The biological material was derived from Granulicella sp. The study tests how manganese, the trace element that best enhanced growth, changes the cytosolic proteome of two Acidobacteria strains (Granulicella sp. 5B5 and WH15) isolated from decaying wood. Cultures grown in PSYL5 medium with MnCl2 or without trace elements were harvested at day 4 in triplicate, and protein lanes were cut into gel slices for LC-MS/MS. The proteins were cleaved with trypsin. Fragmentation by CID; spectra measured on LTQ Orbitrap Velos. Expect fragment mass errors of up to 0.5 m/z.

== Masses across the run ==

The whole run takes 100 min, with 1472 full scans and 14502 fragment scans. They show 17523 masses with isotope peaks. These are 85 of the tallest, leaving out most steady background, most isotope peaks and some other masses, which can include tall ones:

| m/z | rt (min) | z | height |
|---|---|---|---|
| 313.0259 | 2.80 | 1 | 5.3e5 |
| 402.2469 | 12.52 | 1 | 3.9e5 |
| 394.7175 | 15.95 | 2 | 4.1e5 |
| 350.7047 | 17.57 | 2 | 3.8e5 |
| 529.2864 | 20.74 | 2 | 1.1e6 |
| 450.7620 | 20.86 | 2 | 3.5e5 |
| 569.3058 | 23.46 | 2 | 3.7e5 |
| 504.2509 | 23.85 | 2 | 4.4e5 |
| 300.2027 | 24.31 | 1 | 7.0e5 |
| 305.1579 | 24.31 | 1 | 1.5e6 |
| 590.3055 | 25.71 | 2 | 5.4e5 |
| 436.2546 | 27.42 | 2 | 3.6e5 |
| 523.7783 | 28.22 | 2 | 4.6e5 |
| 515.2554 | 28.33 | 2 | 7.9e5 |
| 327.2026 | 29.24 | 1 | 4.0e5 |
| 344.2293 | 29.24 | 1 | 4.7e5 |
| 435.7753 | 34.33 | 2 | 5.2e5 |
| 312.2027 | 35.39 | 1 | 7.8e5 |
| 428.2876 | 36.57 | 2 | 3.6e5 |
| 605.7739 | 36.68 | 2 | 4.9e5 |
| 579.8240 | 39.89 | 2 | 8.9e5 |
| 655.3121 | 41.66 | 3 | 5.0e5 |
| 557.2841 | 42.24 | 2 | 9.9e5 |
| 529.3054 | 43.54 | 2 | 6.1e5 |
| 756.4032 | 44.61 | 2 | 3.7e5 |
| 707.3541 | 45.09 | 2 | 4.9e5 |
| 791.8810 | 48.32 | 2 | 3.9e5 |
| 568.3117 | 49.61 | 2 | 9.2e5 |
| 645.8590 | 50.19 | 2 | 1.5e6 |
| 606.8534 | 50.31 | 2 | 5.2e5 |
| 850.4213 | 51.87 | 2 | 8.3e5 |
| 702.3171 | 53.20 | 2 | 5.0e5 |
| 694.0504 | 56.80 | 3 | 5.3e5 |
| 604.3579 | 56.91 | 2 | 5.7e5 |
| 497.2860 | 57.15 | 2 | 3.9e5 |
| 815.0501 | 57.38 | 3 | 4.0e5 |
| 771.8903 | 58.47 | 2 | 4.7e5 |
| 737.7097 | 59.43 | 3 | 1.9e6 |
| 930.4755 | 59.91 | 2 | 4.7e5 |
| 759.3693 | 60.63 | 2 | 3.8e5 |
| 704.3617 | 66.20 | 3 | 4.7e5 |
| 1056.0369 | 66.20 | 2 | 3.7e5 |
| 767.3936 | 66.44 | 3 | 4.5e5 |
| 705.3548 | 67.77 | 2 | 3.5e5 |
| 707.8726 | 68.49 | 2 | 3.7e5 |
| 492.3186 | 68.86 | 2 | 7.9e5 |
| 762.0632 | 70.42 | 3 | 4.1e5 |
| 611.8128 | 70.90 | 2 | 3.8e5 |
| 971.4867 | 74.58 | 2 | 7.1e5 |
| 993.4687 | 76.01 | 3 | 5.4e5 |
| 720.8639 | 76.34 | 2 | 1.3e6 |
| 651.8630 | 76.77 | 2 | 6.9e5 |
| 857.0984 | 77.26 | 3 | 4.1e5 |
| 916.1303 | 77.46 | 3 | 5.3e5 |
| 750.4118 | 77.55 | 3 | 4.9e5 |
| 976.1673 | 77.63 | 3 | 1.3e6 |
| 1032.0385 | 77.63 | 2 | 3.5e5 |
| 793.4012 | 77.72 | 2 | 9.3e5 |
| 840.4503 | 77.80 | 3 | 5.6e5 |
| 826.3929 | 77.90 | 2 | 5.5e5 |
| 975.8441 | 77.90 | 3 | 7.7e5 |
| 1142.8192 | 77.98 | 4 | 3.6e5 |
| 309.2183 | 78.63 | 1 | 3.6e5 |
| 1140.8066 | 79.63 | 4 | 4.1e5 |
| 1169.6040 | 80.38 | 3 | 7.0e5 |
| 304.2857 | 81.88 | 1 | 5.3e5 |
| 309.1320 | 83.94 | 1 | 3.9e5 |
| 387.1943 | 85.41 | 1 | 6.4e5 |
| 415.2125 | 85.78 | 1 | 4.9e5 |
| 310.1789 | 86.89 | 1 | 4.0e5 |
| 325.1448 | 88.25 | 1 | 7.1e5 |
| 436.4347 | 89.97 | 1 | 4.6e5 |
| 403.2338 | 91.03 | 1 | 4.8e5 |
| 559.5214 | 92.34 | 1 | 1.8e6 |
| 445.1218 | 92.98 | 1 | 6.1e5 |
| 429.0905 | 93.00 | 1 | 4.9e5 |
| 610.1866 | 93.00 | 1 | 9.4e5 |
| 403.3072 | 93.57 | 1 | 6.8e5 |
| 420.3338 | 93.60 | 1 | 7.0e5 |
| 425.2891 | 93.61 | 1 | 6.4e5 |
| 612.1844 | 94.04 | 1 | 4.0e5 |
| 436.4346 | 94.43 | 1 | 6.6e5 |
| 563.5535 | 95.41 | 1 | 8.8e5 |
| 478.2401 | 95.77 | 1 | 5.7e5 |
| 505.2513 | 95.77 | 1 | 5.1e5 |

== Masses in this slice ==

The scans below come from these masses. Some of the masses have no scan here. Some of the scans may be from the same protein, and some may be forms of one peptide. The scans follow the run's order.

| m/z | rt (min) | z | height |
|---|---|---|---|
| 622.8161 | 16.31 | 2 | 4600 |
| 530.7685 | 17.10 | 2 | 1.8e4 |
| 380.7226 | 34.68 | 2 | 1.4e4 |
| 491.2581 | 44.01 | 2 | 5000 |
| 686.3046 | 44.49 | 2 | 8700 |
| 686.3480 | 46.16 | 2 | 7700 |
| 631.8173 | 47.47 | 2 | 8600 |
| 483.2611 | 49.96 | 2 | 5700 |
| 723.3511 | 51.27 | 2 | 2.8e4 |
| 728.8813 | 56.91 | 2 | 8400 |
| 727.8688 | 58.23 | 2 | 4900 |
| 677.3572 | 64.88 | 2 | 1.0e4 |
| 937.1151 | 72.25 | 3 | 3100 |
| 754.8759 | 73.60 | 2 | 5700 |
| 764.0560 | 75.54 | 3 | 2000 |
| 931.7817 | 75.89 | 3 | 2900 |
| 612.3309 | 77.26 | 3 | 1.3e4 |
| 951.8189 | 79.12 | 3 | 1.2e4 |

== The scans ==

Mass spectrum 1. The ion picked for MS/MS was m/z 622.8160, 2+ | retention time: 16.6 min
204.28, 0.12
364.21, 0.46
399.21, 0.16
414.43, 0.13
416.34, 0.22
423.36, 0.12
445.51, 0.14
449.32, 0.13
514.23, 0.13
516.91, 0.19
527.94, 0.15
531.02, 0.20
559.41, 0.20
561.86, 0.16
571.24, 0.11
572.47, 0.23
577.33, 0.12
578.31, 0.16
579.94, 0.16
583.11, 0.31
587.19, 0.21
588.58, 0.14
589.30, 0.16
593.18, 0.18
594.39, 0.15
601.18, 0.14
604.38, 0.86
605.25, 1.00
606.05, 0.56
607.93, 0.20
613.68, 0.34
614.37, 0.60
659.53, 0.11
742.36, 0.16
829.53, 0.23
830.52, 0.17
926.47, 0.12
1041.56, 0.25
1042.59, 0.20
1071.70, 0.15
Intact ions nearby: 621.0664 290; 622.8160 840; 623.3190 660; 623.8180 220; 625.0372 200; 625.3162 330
Ion assignments: -
Best hit: no reliable match

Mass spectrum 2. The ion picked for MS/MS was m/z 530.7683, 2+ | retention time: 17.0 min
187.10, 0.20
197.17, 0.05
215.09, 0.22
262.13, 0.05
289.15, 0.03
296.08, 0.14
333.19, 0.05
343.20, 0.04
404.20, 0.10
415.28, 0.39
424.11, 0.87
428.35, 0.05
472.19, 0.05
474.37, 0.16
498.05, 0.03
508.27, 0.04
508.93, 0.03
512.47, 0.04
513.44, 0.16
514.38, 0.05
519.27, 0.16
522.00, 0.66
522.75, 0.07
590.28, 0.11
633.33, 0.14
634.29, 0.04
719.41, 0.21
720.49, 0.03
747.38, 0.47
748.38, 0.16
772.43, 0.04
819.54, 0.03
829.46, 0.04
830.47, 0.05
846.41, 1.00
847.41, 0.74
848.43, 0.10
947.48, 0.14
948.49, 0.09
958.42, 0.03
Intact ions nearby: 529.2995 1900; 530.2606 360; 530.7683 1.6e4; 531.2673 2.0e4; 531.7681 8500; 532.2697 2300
Ion assignments:
y3 +AAK	289.15
y4 +D	404.20
y5 +D	519.27
y6 +N	633.33
y7 +N	747.38
y8 +V	846.41
y8 2+	424.11
y9 +T	947.48
y9 2+	474.37
b2 +IT	215.09
b4 +VN	428.35
b7 +NDD	772.43
y8-NH3	829.46
b2-H2O	197.17
b3-H2O	296.08
a2	187.10
prec-H2O 2+	522.00
y6 13C	634.29
y7 13C	748.38
y9 13C	948.49
Best hit: ITVNNDDAAK (prob. 99%)
From: a variant or close relative of 4-hydroxy-3-methylbut-2-en-1-yl diphosphate synthase (flavodoxin) (ispG, A0A7W7ZI32, Granulicella aggregans)

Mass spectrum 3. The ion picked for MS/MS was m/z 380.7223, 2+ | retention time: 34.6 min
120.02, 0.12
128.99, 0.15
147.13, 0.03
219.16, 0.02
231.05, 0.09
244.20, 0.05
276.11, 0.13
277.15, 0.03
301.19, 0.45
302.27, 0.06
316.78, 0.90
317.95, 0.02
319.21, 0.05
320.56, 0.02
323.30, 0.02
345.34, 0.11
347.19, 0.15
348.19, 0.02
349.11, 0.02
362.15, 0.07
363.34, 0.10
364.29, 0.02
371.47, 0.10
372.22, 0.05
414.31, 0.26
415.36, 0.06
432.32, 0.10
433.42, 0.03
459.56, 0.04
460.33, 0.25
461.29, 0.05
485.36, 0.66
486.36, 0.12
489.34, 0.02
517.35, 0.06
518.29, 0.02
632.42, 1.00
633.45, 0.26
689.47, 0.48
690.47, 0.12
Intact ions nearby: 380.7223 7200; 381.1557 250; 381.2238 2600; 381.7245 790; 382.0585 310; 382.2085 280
Ion assignments:
y1 +K	147.13
y2 +P	244.20
y3 +G	301.19
y4 +L	414.31
y5 +A	485.36
y6 +F	632.42
y6 2+	316.78
y7 +G	689.47
y7 2+	345.34
b2 +AG	128.99
b3 +F	276.11
b4 +A	347.19
b5 +L	460.33
b6 +G	517.35
a4	319.21
a5	432.32
a6	489.34
imm. F	120.02
y4 13C	415.36
b5 13C	461.29
y5 13C	486.36
b6 13C	518.29
y6 13C	633.45
y7 13C	690.47
Best hit: AGFALGPK (prob. 99%)
From: Aminotransferase (HDF16_000588, A0A7W7ZA84, Granulicella aggregans)

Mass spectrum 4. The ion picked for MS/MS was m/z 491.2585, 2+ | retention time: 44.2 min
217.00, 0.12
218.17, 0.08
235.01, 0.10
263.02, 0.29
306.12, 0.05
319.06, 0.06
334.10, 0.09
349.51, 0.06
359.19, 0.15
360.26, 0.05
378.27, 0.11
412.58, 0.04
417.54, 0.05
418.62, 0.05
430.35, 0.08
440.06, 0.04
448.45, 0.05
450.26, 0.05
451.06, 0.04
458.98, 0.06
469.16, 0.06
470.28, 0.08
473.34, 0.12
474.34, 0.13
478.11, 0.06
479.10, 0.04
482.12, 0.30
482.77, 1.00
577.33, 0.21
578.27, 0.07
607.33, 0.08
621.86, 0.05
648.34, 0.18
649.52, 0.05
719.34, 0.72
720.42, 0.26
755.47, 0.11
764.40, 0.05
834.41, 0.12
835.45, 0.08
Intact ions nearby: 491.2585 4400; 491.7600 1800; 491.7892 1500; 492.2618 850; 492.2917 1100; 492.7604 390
Ion assignments:
y2 +AK	218.17
y4 +VL	430.35
y5 +M(+15.99)	577.33
y6 +A	648.34
y7 +A	719.34
y8 +D	834.41
b2 +FD	263.02
b3 +A	334.10
b7	764.40
a2	235.01
a3	306.12
prec-H2O 2+	482.12
y5 13C	578.27
y6 13C	649.52
y7 13C	720.42
Best hit: FDAAM(+15.99)VLAK (prob. 99%)
From: Alpha-amylase family protein (GRAN_1943, A0A4Q0T4P0, Granulicella sibirica)

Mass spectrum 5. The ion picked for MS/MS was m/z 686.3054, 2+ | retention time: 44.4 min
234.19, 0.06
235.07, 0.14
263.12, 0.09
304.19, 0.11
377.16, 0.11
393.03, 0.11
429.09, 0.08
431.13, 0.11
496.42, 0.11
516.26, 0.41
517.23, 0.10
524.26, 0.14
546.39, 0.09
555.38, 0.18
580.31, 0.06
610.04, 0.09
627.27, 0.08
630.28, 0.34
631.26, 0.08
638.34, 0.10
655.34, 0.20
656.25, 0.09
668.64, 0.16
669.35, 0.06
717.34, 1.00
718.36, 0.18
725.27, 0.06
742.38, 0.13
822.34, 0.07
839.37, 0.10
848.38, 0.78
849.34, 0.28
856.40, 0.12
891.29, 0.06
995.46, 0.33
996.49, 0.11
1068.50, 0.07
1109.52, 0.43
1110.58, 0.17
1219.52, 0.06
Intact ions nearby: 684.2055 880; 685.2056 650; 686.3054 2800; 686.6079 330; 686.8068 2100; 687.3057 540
Ion assignments:
y2 +ER	304.19
y4 +PD	516.26
y5 +N	630.28
y6 +S	717.34
y7 +M	848.38
y8 +F	995.46
y9 +N	1109.52
y9 2+	555.38
b2 +YV	263.12
b3 +N	377.16
b4 +F	524.26
b5 +M	655.34
b6 +S	742.38
b7 +N	856.40
b9 +PD	1068.50
y9-H2O 2+	546.39
b5-NH3	638.34
b6-NH3	725.27
b7-NH3	839.37
a2	235.07
y4 13C	517.23
y5 13C	631.26
b5 13C	656.25
y6 13C	718.36
y7 13C	849.34
y8 13C	996.49
y9 13C	1110.58
Best hit: YVNFMSNPDER (prob. 99%)
From: Alpha-amylase family protein (GRAN_1943, A0A4Q0T4P0, Granulicella sibirica)

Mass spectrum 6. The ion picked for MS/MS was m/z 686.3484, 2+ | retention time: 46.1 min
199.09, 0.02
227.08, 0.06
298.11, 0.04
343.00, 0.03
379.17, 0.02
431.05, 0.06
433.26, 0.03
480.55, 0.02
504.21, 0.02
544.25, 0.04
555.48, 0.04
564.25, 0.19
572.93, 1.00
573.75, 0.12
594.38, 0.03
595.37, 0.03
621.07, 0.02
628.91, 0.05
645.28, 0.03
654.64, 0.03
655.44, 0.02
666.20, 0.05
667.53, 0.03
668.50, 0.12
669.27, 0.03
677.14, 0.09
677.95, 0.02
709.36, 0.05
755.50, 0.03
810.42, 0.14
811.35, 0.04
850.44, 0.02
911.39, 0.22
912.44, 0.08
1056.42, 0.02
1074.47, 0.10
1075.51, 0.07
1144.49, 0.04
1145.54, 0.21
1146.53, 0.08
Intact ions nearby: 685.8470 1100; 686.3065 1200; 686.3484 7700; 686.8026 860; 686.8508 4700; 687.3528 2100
Ion assignments:
y3 +GFR	379.17
y5 +NT	594.38
y6 +D	709.36
y7 +T	810.42
y8 +T	911.39
y9 +Y	1074.47
y10 +A	1145.54
y10 2+	572.93
b2 +IL	227.08
b3 +A	298.11
y9-H2O	1056.42
y10-H2O 2+	564.25
b5-H2O	544.25
b6-H2O	645.28
a2	199.09
a4	433.26
prec-H2O 2+	677.14
y7 13C	811.35
y8 13C	912.44
y9 13C	1075.51
y10 13C	1146.53
Best hit: ILAYTTDNTGFR (prob. 99%)
From: Oligopeptidase B (HDF16_000065, A0A7W8E1K3, Granulicella aggregans)

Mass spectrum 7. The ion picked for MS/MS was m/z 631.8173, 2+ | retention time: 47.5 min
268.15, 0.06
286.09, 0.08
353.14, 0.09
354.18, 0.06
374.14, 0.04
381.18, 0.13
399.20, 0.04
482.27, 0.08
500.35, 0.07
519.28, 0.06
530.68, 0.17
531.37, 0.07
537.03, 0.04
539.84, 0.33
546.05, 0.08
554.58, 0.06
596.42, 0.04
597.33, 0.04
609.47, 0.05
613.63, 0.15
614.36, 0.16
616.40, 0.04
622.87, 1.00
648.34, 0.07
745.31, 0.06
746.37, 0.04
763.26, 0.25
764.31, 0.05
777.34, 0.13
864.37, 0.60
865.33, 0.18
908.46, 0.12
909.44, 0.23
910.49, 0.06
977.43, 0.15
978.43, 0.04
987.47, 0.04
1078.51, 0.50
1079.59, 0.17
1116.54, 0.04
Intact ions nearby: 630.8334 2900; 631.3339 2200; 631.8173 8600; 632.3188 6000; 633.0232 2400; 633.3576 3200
Ion assignments: -
Best hit: none found

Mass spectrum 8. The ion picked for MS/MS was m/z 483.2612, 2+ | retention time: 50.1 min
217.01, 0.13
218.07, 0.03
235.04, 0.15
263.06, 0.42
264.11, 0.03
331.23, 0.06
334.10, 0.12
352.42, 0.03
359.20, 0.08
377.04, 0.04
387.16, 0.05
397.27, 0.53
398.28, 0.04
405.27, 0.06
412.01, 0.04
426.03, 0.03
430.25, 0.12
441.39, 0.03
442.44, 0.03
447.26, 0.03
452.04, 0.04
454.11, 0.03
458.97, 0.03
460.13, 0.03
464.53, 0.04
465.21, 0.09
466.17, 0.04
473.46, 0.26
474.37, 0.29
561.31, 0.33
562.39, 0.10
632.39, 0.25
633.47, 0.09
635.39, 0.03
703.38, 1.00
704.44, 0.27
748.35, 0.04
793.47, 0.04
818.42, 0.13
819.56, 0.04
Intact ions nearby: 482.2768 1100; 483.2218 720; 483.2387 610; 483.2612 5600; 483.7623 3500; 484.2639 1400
Compared with scan 4, the neutral mass is about 15.99 Da lighter. Recurring here: that scan's b2, b3 and y4. Shifted by that mass: that scan's b7 to 748.35, y5 to 561.31, y6 to 632.39, y7 to 703.38, y8 to 818.42.
Ion assignments:
y3 +LAK	331.23
y4 +V	430.25
y5 +M	561.31
y6 +A	632.39
y7 +A	703.38
y8 +D	818.42
b2 +FD	263.06
b3 +A	334.10
b4 +A	405.27
b6 +MV	635.39
b7 +L	748.35
b4-H2O	387.16
a2	235.04
prec-H2O 2+	474.37
y5 13C	562.39
y6 13C	633.47
y7 13C	704.44
y8 13C	819.56
Best hit: FDAAMVLAK (prob. 99%)
From: Alpha-amylase family protein (GRAN_1943, A0A4Q0T4P0, Granulicella sibirica)

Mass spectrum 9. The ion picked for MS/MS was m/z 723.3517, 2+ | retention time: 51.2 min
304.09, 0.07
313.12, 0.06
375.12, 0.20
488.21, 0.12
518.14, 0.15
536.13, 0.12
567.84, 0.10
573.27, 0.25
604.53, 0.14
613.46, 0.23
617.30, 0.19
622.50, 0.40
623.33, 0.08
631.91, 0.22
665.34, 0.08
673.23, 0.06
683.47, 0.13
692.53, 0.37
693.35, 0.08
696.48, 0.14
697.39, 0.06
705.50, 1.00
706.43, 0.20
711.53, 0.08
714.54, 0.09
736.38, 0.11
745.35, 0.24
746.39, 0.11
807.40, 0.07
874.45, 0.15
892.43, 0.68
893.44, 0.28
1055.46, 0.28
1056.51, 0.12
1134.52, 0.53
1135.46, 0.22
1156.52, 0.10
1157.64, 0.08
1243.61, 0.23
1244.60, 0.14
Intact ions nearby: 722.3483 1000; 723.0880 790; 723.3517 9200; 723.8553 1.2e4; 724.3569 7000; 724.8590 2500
Ion assignments:
y2 +ER	304.09
y3 +A	375.12
y4 +L	488.21
y5 +E	617.30
y6 +Q	745.35
y7 +F	892.43
y8 +Y	1055.46
y9 +T	1156.52
y10 +S	1243.61
y10 2+	622.50
y7-H2O	874.45
y10-H2O 2+	613.46
b5-H2O	536.13
prec-H2O 2+	714.54
y6 13C	746.39
y7 13C	893.44
y8 13C	1056.51
y9 13C	1157.64
y10 13C	1244.60
Best hit: TTSTYFQELAER (prob. 99%)
From: 4-hydroxy-3-methylbut-2-en-1-yl diphosphate synthase (flavodoxin) (ispG, A0A7W7ZI32, Granulicella aggregans)

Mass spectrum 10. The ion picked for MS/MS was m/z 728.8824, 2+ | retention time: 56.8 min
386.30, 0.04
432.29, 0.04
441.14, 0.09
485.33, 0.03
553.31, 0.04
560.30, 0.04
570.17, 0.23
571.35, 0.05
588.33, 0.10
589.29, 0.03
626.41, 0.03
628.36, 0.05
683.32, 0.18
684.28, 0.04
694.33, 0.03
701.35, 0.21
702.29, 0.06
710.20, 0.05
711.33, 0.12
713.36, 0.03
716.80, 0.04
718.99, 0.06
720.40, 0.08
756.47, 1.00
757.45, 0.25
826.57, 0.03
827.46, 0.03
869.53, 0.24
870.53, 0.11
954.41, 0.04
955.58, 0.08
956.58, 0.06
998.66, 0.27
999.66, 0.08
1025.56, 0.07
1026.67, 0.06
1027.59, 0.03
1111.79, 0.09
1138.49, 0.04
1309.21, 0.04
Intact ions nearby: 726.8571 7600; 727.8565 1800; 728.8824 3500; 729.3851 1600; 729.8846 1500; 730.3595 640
Ion assignments:
y4	432.29
y7 +PVQ	756.47
y8 +I	869.53
y9 +E	998.66
y10 +I	1111.79
b5	588.33
b6 +I	701.35
b9 +PVQ	1025.56
b10 +I	1138.49
b4-H2O	441.14
b5-H2O	570.17
b6-H2O	683.32
b5-H2O 13C	571.35
b5 13C	589.29
b6-H2O 13C	684.28
b6 13C	702.29
y7 13C	757.45
y8 13C	870.53
y9 13C	999.66
b9 13C	1026.67
Best hit: ESEIEIPVQIN(+0.98)GK (prob. 95%)
From: Leucine--tRNA ligase (leuS, A0A4Q0SZP8, Granulicella sibirica)

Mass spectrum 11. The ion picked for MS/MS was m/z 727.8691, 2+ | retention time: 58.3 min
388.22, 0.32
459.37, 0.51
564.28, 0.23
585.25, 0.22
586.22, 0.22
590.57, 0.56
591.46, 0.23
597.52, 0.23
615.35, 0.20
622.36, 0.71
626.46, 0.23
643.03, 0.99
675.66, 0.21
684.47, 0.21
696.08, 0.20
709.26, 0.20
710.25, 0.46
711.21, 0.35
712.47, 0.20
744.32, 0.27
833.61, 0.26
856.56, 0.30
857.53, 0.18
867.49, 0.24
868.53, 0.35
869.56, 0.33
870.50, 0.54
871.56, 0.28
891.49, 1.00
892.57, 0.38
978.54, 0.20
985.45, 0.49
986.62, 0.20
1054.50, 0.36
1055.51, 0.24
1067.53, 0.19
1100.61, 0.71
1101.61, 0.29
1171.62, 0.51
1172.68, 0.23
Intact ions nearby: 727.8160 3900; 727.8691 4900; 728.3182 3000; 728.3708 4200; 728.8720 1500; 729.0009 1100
Ion assignments:
y3 +NVR	388.22
y4 +A	459.37
y5 +Y	622.36
y7 +FT	870.50
y8 +D	985.45
y9 +D	1100.61
y10 +A	1171.62
y11 2+ +I	643.03
b6	585.25
b8 +FT	833.61
b10 +YA	1067.53
b9-H2O	978.54
y7 13C	871.56
y8 13C	986.62
y9 13C	1101.61
y10 13C	1172.68
Best hit: GIIADDFTYANVR (prob. 99%)
From: Phosphomannomutase (HDF16_000586, A0A7W7ZA14, Granulicella aggregans)

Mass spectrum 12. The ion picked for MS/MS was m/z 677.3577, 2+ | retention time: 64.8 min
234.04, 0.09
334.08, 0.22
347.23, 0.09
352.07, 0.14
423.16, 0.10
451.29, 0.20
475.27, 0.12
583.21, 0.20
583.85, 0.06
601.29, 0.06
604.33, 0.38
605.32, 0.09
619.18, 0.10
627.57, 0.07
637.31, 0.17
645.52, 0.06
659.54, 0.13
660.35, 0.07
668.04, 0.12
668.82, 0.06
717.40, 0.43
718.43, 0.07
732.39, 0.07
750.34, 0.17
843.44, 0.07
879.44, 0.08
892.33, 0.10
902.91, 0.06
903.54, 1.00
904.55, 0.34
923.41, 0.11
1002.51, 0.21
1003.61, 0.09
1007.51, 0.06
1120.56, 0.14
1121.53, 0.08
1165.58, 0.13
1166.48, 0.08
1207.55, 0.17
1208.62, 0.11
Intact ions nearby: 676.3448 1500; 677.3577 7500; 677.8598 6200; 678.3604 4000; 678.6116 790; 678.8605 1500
Ion assignments:
y2 +SK	234.04
y3 +L	347.23
y4 +Q	475.27
y5 +E	604.33
y6 +L	717.40
y7 +W	903.54
y8 +V	1002.51
y9 +Y	1165.58
y9 2+	583.21
b3 +STY	352.07
b4 +V	451.29
b5 +W	637.31
b6 +L	750.34
b7 +E	879.44
b8 +Q	1007.51
b9 +L	1120.56
b10 +S	1207.55
b3-H2O	334.08
b5-H2O	619.18
b6-H2O	732.39
a4	423.16
y5 13C	605.32
y6 13C	718.43
y7 13C	904.55
y8 13C	1003.61
b9 13C	1121.53
y9 13C	1166.48
b10 13C	1208.62
Best hit: STYVWLEQLSK (prob. 99%)
From: Alpha-amylase family protein (GRAN_1943, A0A4Q0T4P0, Granulicella sibirica)

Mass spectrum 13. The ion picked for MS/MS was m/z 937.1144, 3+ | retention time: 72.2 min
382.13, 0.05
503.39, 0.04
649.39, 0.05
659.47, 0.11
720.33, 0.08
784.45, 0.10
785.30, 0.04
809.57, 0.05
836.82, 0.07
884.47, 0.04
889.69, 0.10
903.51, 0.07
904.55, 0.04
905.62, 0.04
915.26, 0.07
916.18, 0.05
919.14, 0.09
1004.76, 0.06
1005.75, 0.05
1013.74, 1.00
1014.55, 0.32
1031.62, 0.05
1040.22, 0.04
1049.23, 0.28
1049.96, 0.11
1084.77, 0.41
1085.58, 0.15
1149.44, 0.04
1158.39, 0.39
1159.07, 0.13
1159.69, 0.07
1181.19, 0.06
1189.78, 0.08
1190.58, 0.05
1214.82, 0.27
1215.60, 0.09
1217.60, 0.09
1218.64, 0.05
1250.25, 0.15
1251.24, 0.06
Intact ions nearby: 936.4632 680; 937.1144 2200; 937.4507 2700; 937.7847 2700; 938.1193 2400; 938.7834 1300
Ion assignments:
y5	503.39
y7 +GV	659.47
y9 +ED	903.51
y10 +Q	1031.62
y11 +W	1217.60
y18 2+	1013.74
y19 2+ +A	1049.23
y20 2+ +A	1084.77
y21 2+ +F	1158.39
y22 2+ +L	1214.82
y23 2+ +A	1250.25
b3 +M(+15.99)YA	382.13
b7	784.45
b15 2+	889.69
b21 2+	1189.78
y19-H2O 2+	1040.22
b7 13C	785.30
y9 13C	904.55
y11 13C	1218.64
Best hit: M(+15.99)YALFAAPPDRDLDWQEDGVAGVSR(+14.02) (prob. 45%) / M(+15.99)YALFAAPPDRDLDWQED(+14.02)GVAGVSR (prob. 20%) / M(+15.99)YALFAAPPDRDLDWQE(+14.02)DGVAGVSR (prob. 20%)
The fragments leave the site open.
From: Leucine--tRNA ligase (leuS, A0A4Q0SZP8, Granulicella sibirica)

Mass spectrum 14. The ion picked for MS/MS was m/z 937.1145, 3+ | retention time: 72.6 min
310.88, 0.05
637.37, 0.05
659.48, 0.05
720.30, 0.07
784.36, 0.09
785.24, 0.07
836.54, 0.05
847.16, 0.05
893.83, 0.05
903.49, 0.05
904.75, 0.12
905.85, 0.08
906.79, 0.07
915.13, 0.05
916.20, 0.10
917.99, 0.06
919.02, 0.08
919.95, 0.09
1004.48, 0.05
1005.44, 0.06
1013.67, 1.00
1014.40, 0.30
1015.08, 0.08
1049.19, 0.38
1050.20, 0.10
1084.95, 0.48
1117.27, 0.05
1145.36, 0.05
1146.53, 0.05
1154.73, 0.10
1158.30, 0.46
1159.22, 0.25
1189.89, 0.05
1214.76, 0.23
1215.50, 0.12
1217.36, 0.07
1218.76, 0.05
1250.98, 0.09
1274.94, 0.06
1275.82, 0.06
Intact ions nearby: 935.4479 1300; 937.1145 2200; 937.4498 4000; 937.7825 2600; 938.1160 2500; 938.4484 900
Ion assignments:
y9	903.49
y16 2+	916.20
y18 2+ +PP	1013.67
y19 2+ +A	1049.19
y20 2+ +A	1084.95
y21 2+ +F	1158.30
y22 2+ +L	1214.76
b7	784.36
b23 2+	1274.94
y10-NH3	1014.40
y18-H2O 2+	1004.48
Best hit: M(+15.99)YALFAAPPDRDLDWQED(+14.02)GVAGVSR (prob. 15%) / M(+15.99)YALFAAPPDRDLDWQE(+14.02)DGVAGVSR (prob. 15%)
The fragments leave the site open.
From: Leucine--tRNA ligase (leuS, A0A4Q0SZP8, Granulicella sibirica), if the peptide is right

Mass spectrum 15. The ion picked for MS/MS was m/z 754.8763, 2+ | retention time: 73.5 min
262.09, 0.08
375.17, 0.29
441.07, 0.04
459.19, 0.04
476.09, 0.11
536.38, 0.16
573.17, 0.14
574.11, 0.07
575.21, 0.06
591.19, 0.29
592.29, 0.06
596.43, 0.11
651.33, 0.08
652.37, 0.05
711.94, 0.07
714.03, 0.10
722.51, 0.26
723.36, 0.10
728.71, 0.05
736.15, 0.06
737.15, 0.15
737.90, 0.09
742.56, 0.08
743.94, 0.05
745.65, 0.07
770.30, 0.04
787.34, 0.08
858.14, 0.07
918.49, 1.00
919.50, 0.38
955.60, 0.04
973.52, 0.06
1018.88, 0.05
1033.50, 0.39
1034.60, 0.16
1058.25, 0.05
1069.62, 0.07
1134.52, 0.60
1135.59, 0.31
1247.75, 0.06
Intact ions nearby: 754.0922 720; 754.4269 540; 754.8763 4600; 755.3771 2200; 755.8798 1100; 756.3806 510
Ion assignments:
y4	536.38
y5 +D	651.33
y6 +A	722.51
y8 +PV	918.49
y9 +D	1033.50
y10 +T	1134.52
y11 +L	1247.75
b2 +M(+15.99)N	262.09
b3 +L	375.17
b4 +T	476.09
b5 +D	591.19
b7 +PV	787.34
b9 +AD	973.52
b4-NH3	459.19
b5-H2O	573.17
b7-NH3	770.30
b5 13C	592.29
y6 13C	723.36
y8 13C	919.50
y9 13C	1034.60
y10 13C	1135.59
Best hit: M(+15.99)NLTDPVADFLTR (prob. 99%)
From: Small ribosomal subunit protein uS8 (rpsH, A0A4Q0SXL3, Granulicella sibirica)

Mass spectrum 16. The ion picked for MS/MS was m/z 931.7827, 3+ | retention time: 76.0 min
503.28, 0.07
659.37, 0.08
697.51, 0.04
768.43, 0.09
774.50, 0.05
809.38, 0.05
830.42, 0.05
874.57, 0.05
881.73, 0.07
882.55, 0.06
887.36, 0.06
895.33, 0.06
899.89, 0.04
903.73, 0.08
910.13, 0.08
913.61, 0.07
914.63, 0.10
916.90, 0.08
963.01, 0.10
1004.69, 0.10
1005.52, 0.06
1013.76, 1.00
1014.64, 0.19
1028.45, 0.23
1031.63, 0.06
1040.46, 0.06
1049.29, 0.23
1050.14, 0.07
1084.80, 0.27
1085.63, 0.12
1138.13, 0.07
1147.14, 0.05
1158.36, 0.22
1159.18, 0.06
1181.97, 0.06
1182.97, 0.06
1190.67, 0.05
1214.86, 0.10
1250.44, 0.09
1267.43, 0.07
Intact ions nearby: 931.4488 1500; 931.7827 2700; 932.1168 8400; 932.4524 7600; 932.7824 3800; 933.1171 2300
Ion assignments:
y5	503.28
y7 +GV	659.37
y8 +D	774.50
y10 +QE	1031.63
y18 2+	1013.76
y19 2+ +A	1049.29
y20 2+ +A	1084.80
y21 2+ +F	1158.36
y22 2+ +L	1214.86
y23 2+ +A	1250.44
b6	697.51
b7 +A	768.43
y18-H2O 2+	1004.69
Best hit: MYALFAAPPDRDLDWQEDGVAGVSR(+14.02) (prob. 55%) / MYALFAAPPDRDLDWQED(+14.02)GVAGVSR (prob. 25%)
The fragments leave the site open.
From: Leucine--tRNA ligase (leuS, A0A4Q0SZP8, Granulicella sibirica), if the peptide is right

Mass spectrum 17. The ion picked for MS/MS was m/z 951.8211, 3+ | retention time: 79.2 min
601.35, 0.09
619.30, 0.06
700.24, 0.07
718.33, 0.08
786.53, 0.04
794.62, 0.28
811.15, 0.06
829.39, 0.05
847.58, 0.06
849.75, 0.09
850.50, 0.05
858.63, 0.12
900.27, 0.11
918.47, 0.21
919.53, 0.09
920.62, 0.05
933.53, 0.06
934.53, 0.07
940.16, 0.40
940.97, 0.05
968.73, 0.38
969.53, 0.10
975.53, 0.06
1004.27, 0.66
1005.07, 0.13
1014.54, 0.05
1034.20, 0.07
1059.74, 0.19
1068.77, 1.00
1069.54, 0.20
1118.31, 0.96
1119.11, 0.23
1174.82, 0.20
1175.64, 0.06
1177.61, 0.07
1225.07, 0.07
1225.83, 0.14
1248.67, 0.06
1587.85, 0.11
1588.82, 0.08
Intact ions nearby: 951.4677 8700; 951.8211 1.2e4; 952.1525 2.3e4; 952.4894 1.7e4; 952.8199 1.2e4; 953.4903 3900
Ion assignments:
y8	1014.54
y9 +Y	1177.61
y10 +A	1248.67
y13 +PEL	1587.85
y14 2+ +Q	858.63
y15 2+ +Y	940.16
y16 2+ +G	968.73
y17 2+ +A	1004.27
y18 2+ +E	1068.77
y19 2+ +V	1118.31
y20 2+ +L	1174.82
y21 2+ +T	1225.07
b6	619.30
b7 +V	718.33
b8 +E	847.58
b9 +A	918.47
b10 +G	975.53
y18-H2O 2+	1059.74
b6-H2O	601.35
b7-H2O	700.24
b8-H2O	829.39
b9-H2O	900.27
y13 2+ or b15-H2O 2+	794.62
b9 13C	919.53
y13 13C	1588.82
Best hit: AGFETLVEAGYQPELAYFEVLHELK (prob. 99%)
From: Ketol-acid reductoisomerase (NADP(+)) (ilvC, A0A7W7ZFN7, Granulicella aggregans)

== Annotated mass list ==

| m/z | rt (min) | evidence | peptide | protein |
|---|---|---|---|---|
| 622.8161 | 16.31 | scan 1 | unassigned | - |
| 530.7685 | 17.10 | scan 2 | ITVNNDDAAK | a variant or close relative of ispG |
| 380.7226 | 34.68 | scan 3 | AGFALGPK | Aminotransferase (A0A7W7ZA84) |
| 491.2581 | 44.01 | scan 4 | FDAAM(+15.99)VLAK | Alpha-amylase family protein (A0A4Q0T4P0) |
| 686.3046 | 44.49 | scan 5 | YVNFMSNPDER | Alpha-amylase family protein (A0A4Q0T4P0) |
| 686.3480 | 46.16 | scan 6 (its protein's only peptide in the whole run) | ILAYTTDNTGFR | Oligopeptidase B (A0A7W8E1K3) (rests on one peptide) |
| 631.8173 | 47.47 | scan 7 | unassigned | - |
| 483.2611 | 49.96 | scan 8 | FDAAMVLAK | Alpha-amylase family protein (A0A4Q0T4P0) |
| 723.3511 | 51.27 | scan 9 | TTSTYFQELAER | ispG |
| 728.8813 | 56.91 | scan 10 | ESEIEIPVQIN(+0.98)GK | leuS |
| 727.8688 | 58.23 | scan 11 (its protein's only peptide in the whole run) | GIIADDFTYANVR | Phosphomannomutase (A0A7W7ZA14) (rests on one peptide) |
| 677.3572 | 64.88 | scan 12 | STYVWLEQLSK | Alpha-amylase family protein (A0A4Q0T4P0) |
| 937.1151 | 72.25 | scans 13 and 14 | M(+15.99)YALFAAPPDRDLDWQEDGVAGVSR(+14.02) (site uncertain) | leuS |
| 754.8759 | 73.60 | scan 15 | M(+15.99)NLTDPVADFLTR | rpsH |
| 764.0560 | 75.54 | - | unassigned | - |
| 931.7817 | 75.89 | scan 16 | MYALFAAPPDRDLDWQEDGVAGVSR(+14.02) (uncertain) | leuS, if the peptide is right |
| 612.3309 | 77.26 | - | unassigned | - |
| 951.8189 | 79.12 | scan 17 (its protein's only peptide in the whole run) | AGFETLVEAGYQPELAYFEVLHELK | ilvC (rests on one peptide) |

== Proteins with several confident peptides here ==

- Scans 2 and 9: 2 peptides of 4-hydroxy-3-methylbut-2-en-1-yl diphosphate synthase (flavodoxin) (ispG, A0A7W7ZI32, Granulicella aggregans) or of its close relatives.
- Scans 4, 5, 8 and 12: 3 peptides of Alpha-amylase family protein (GRAN_1943, A0A4Q0T4P0, Granulicella sibirica). These scans cover residues 328-338, 548-556 and 667-677 of its 1241 residues.
- Scans 10 and 13: 2 peptides of Leucine--tRNA ligase (leuS, A0A4Q0SZP8, Granulicella sibirica). These scans cover residues 641-665 and 796-808 of its 859 residues. Scans 14 and 16 may belong here too.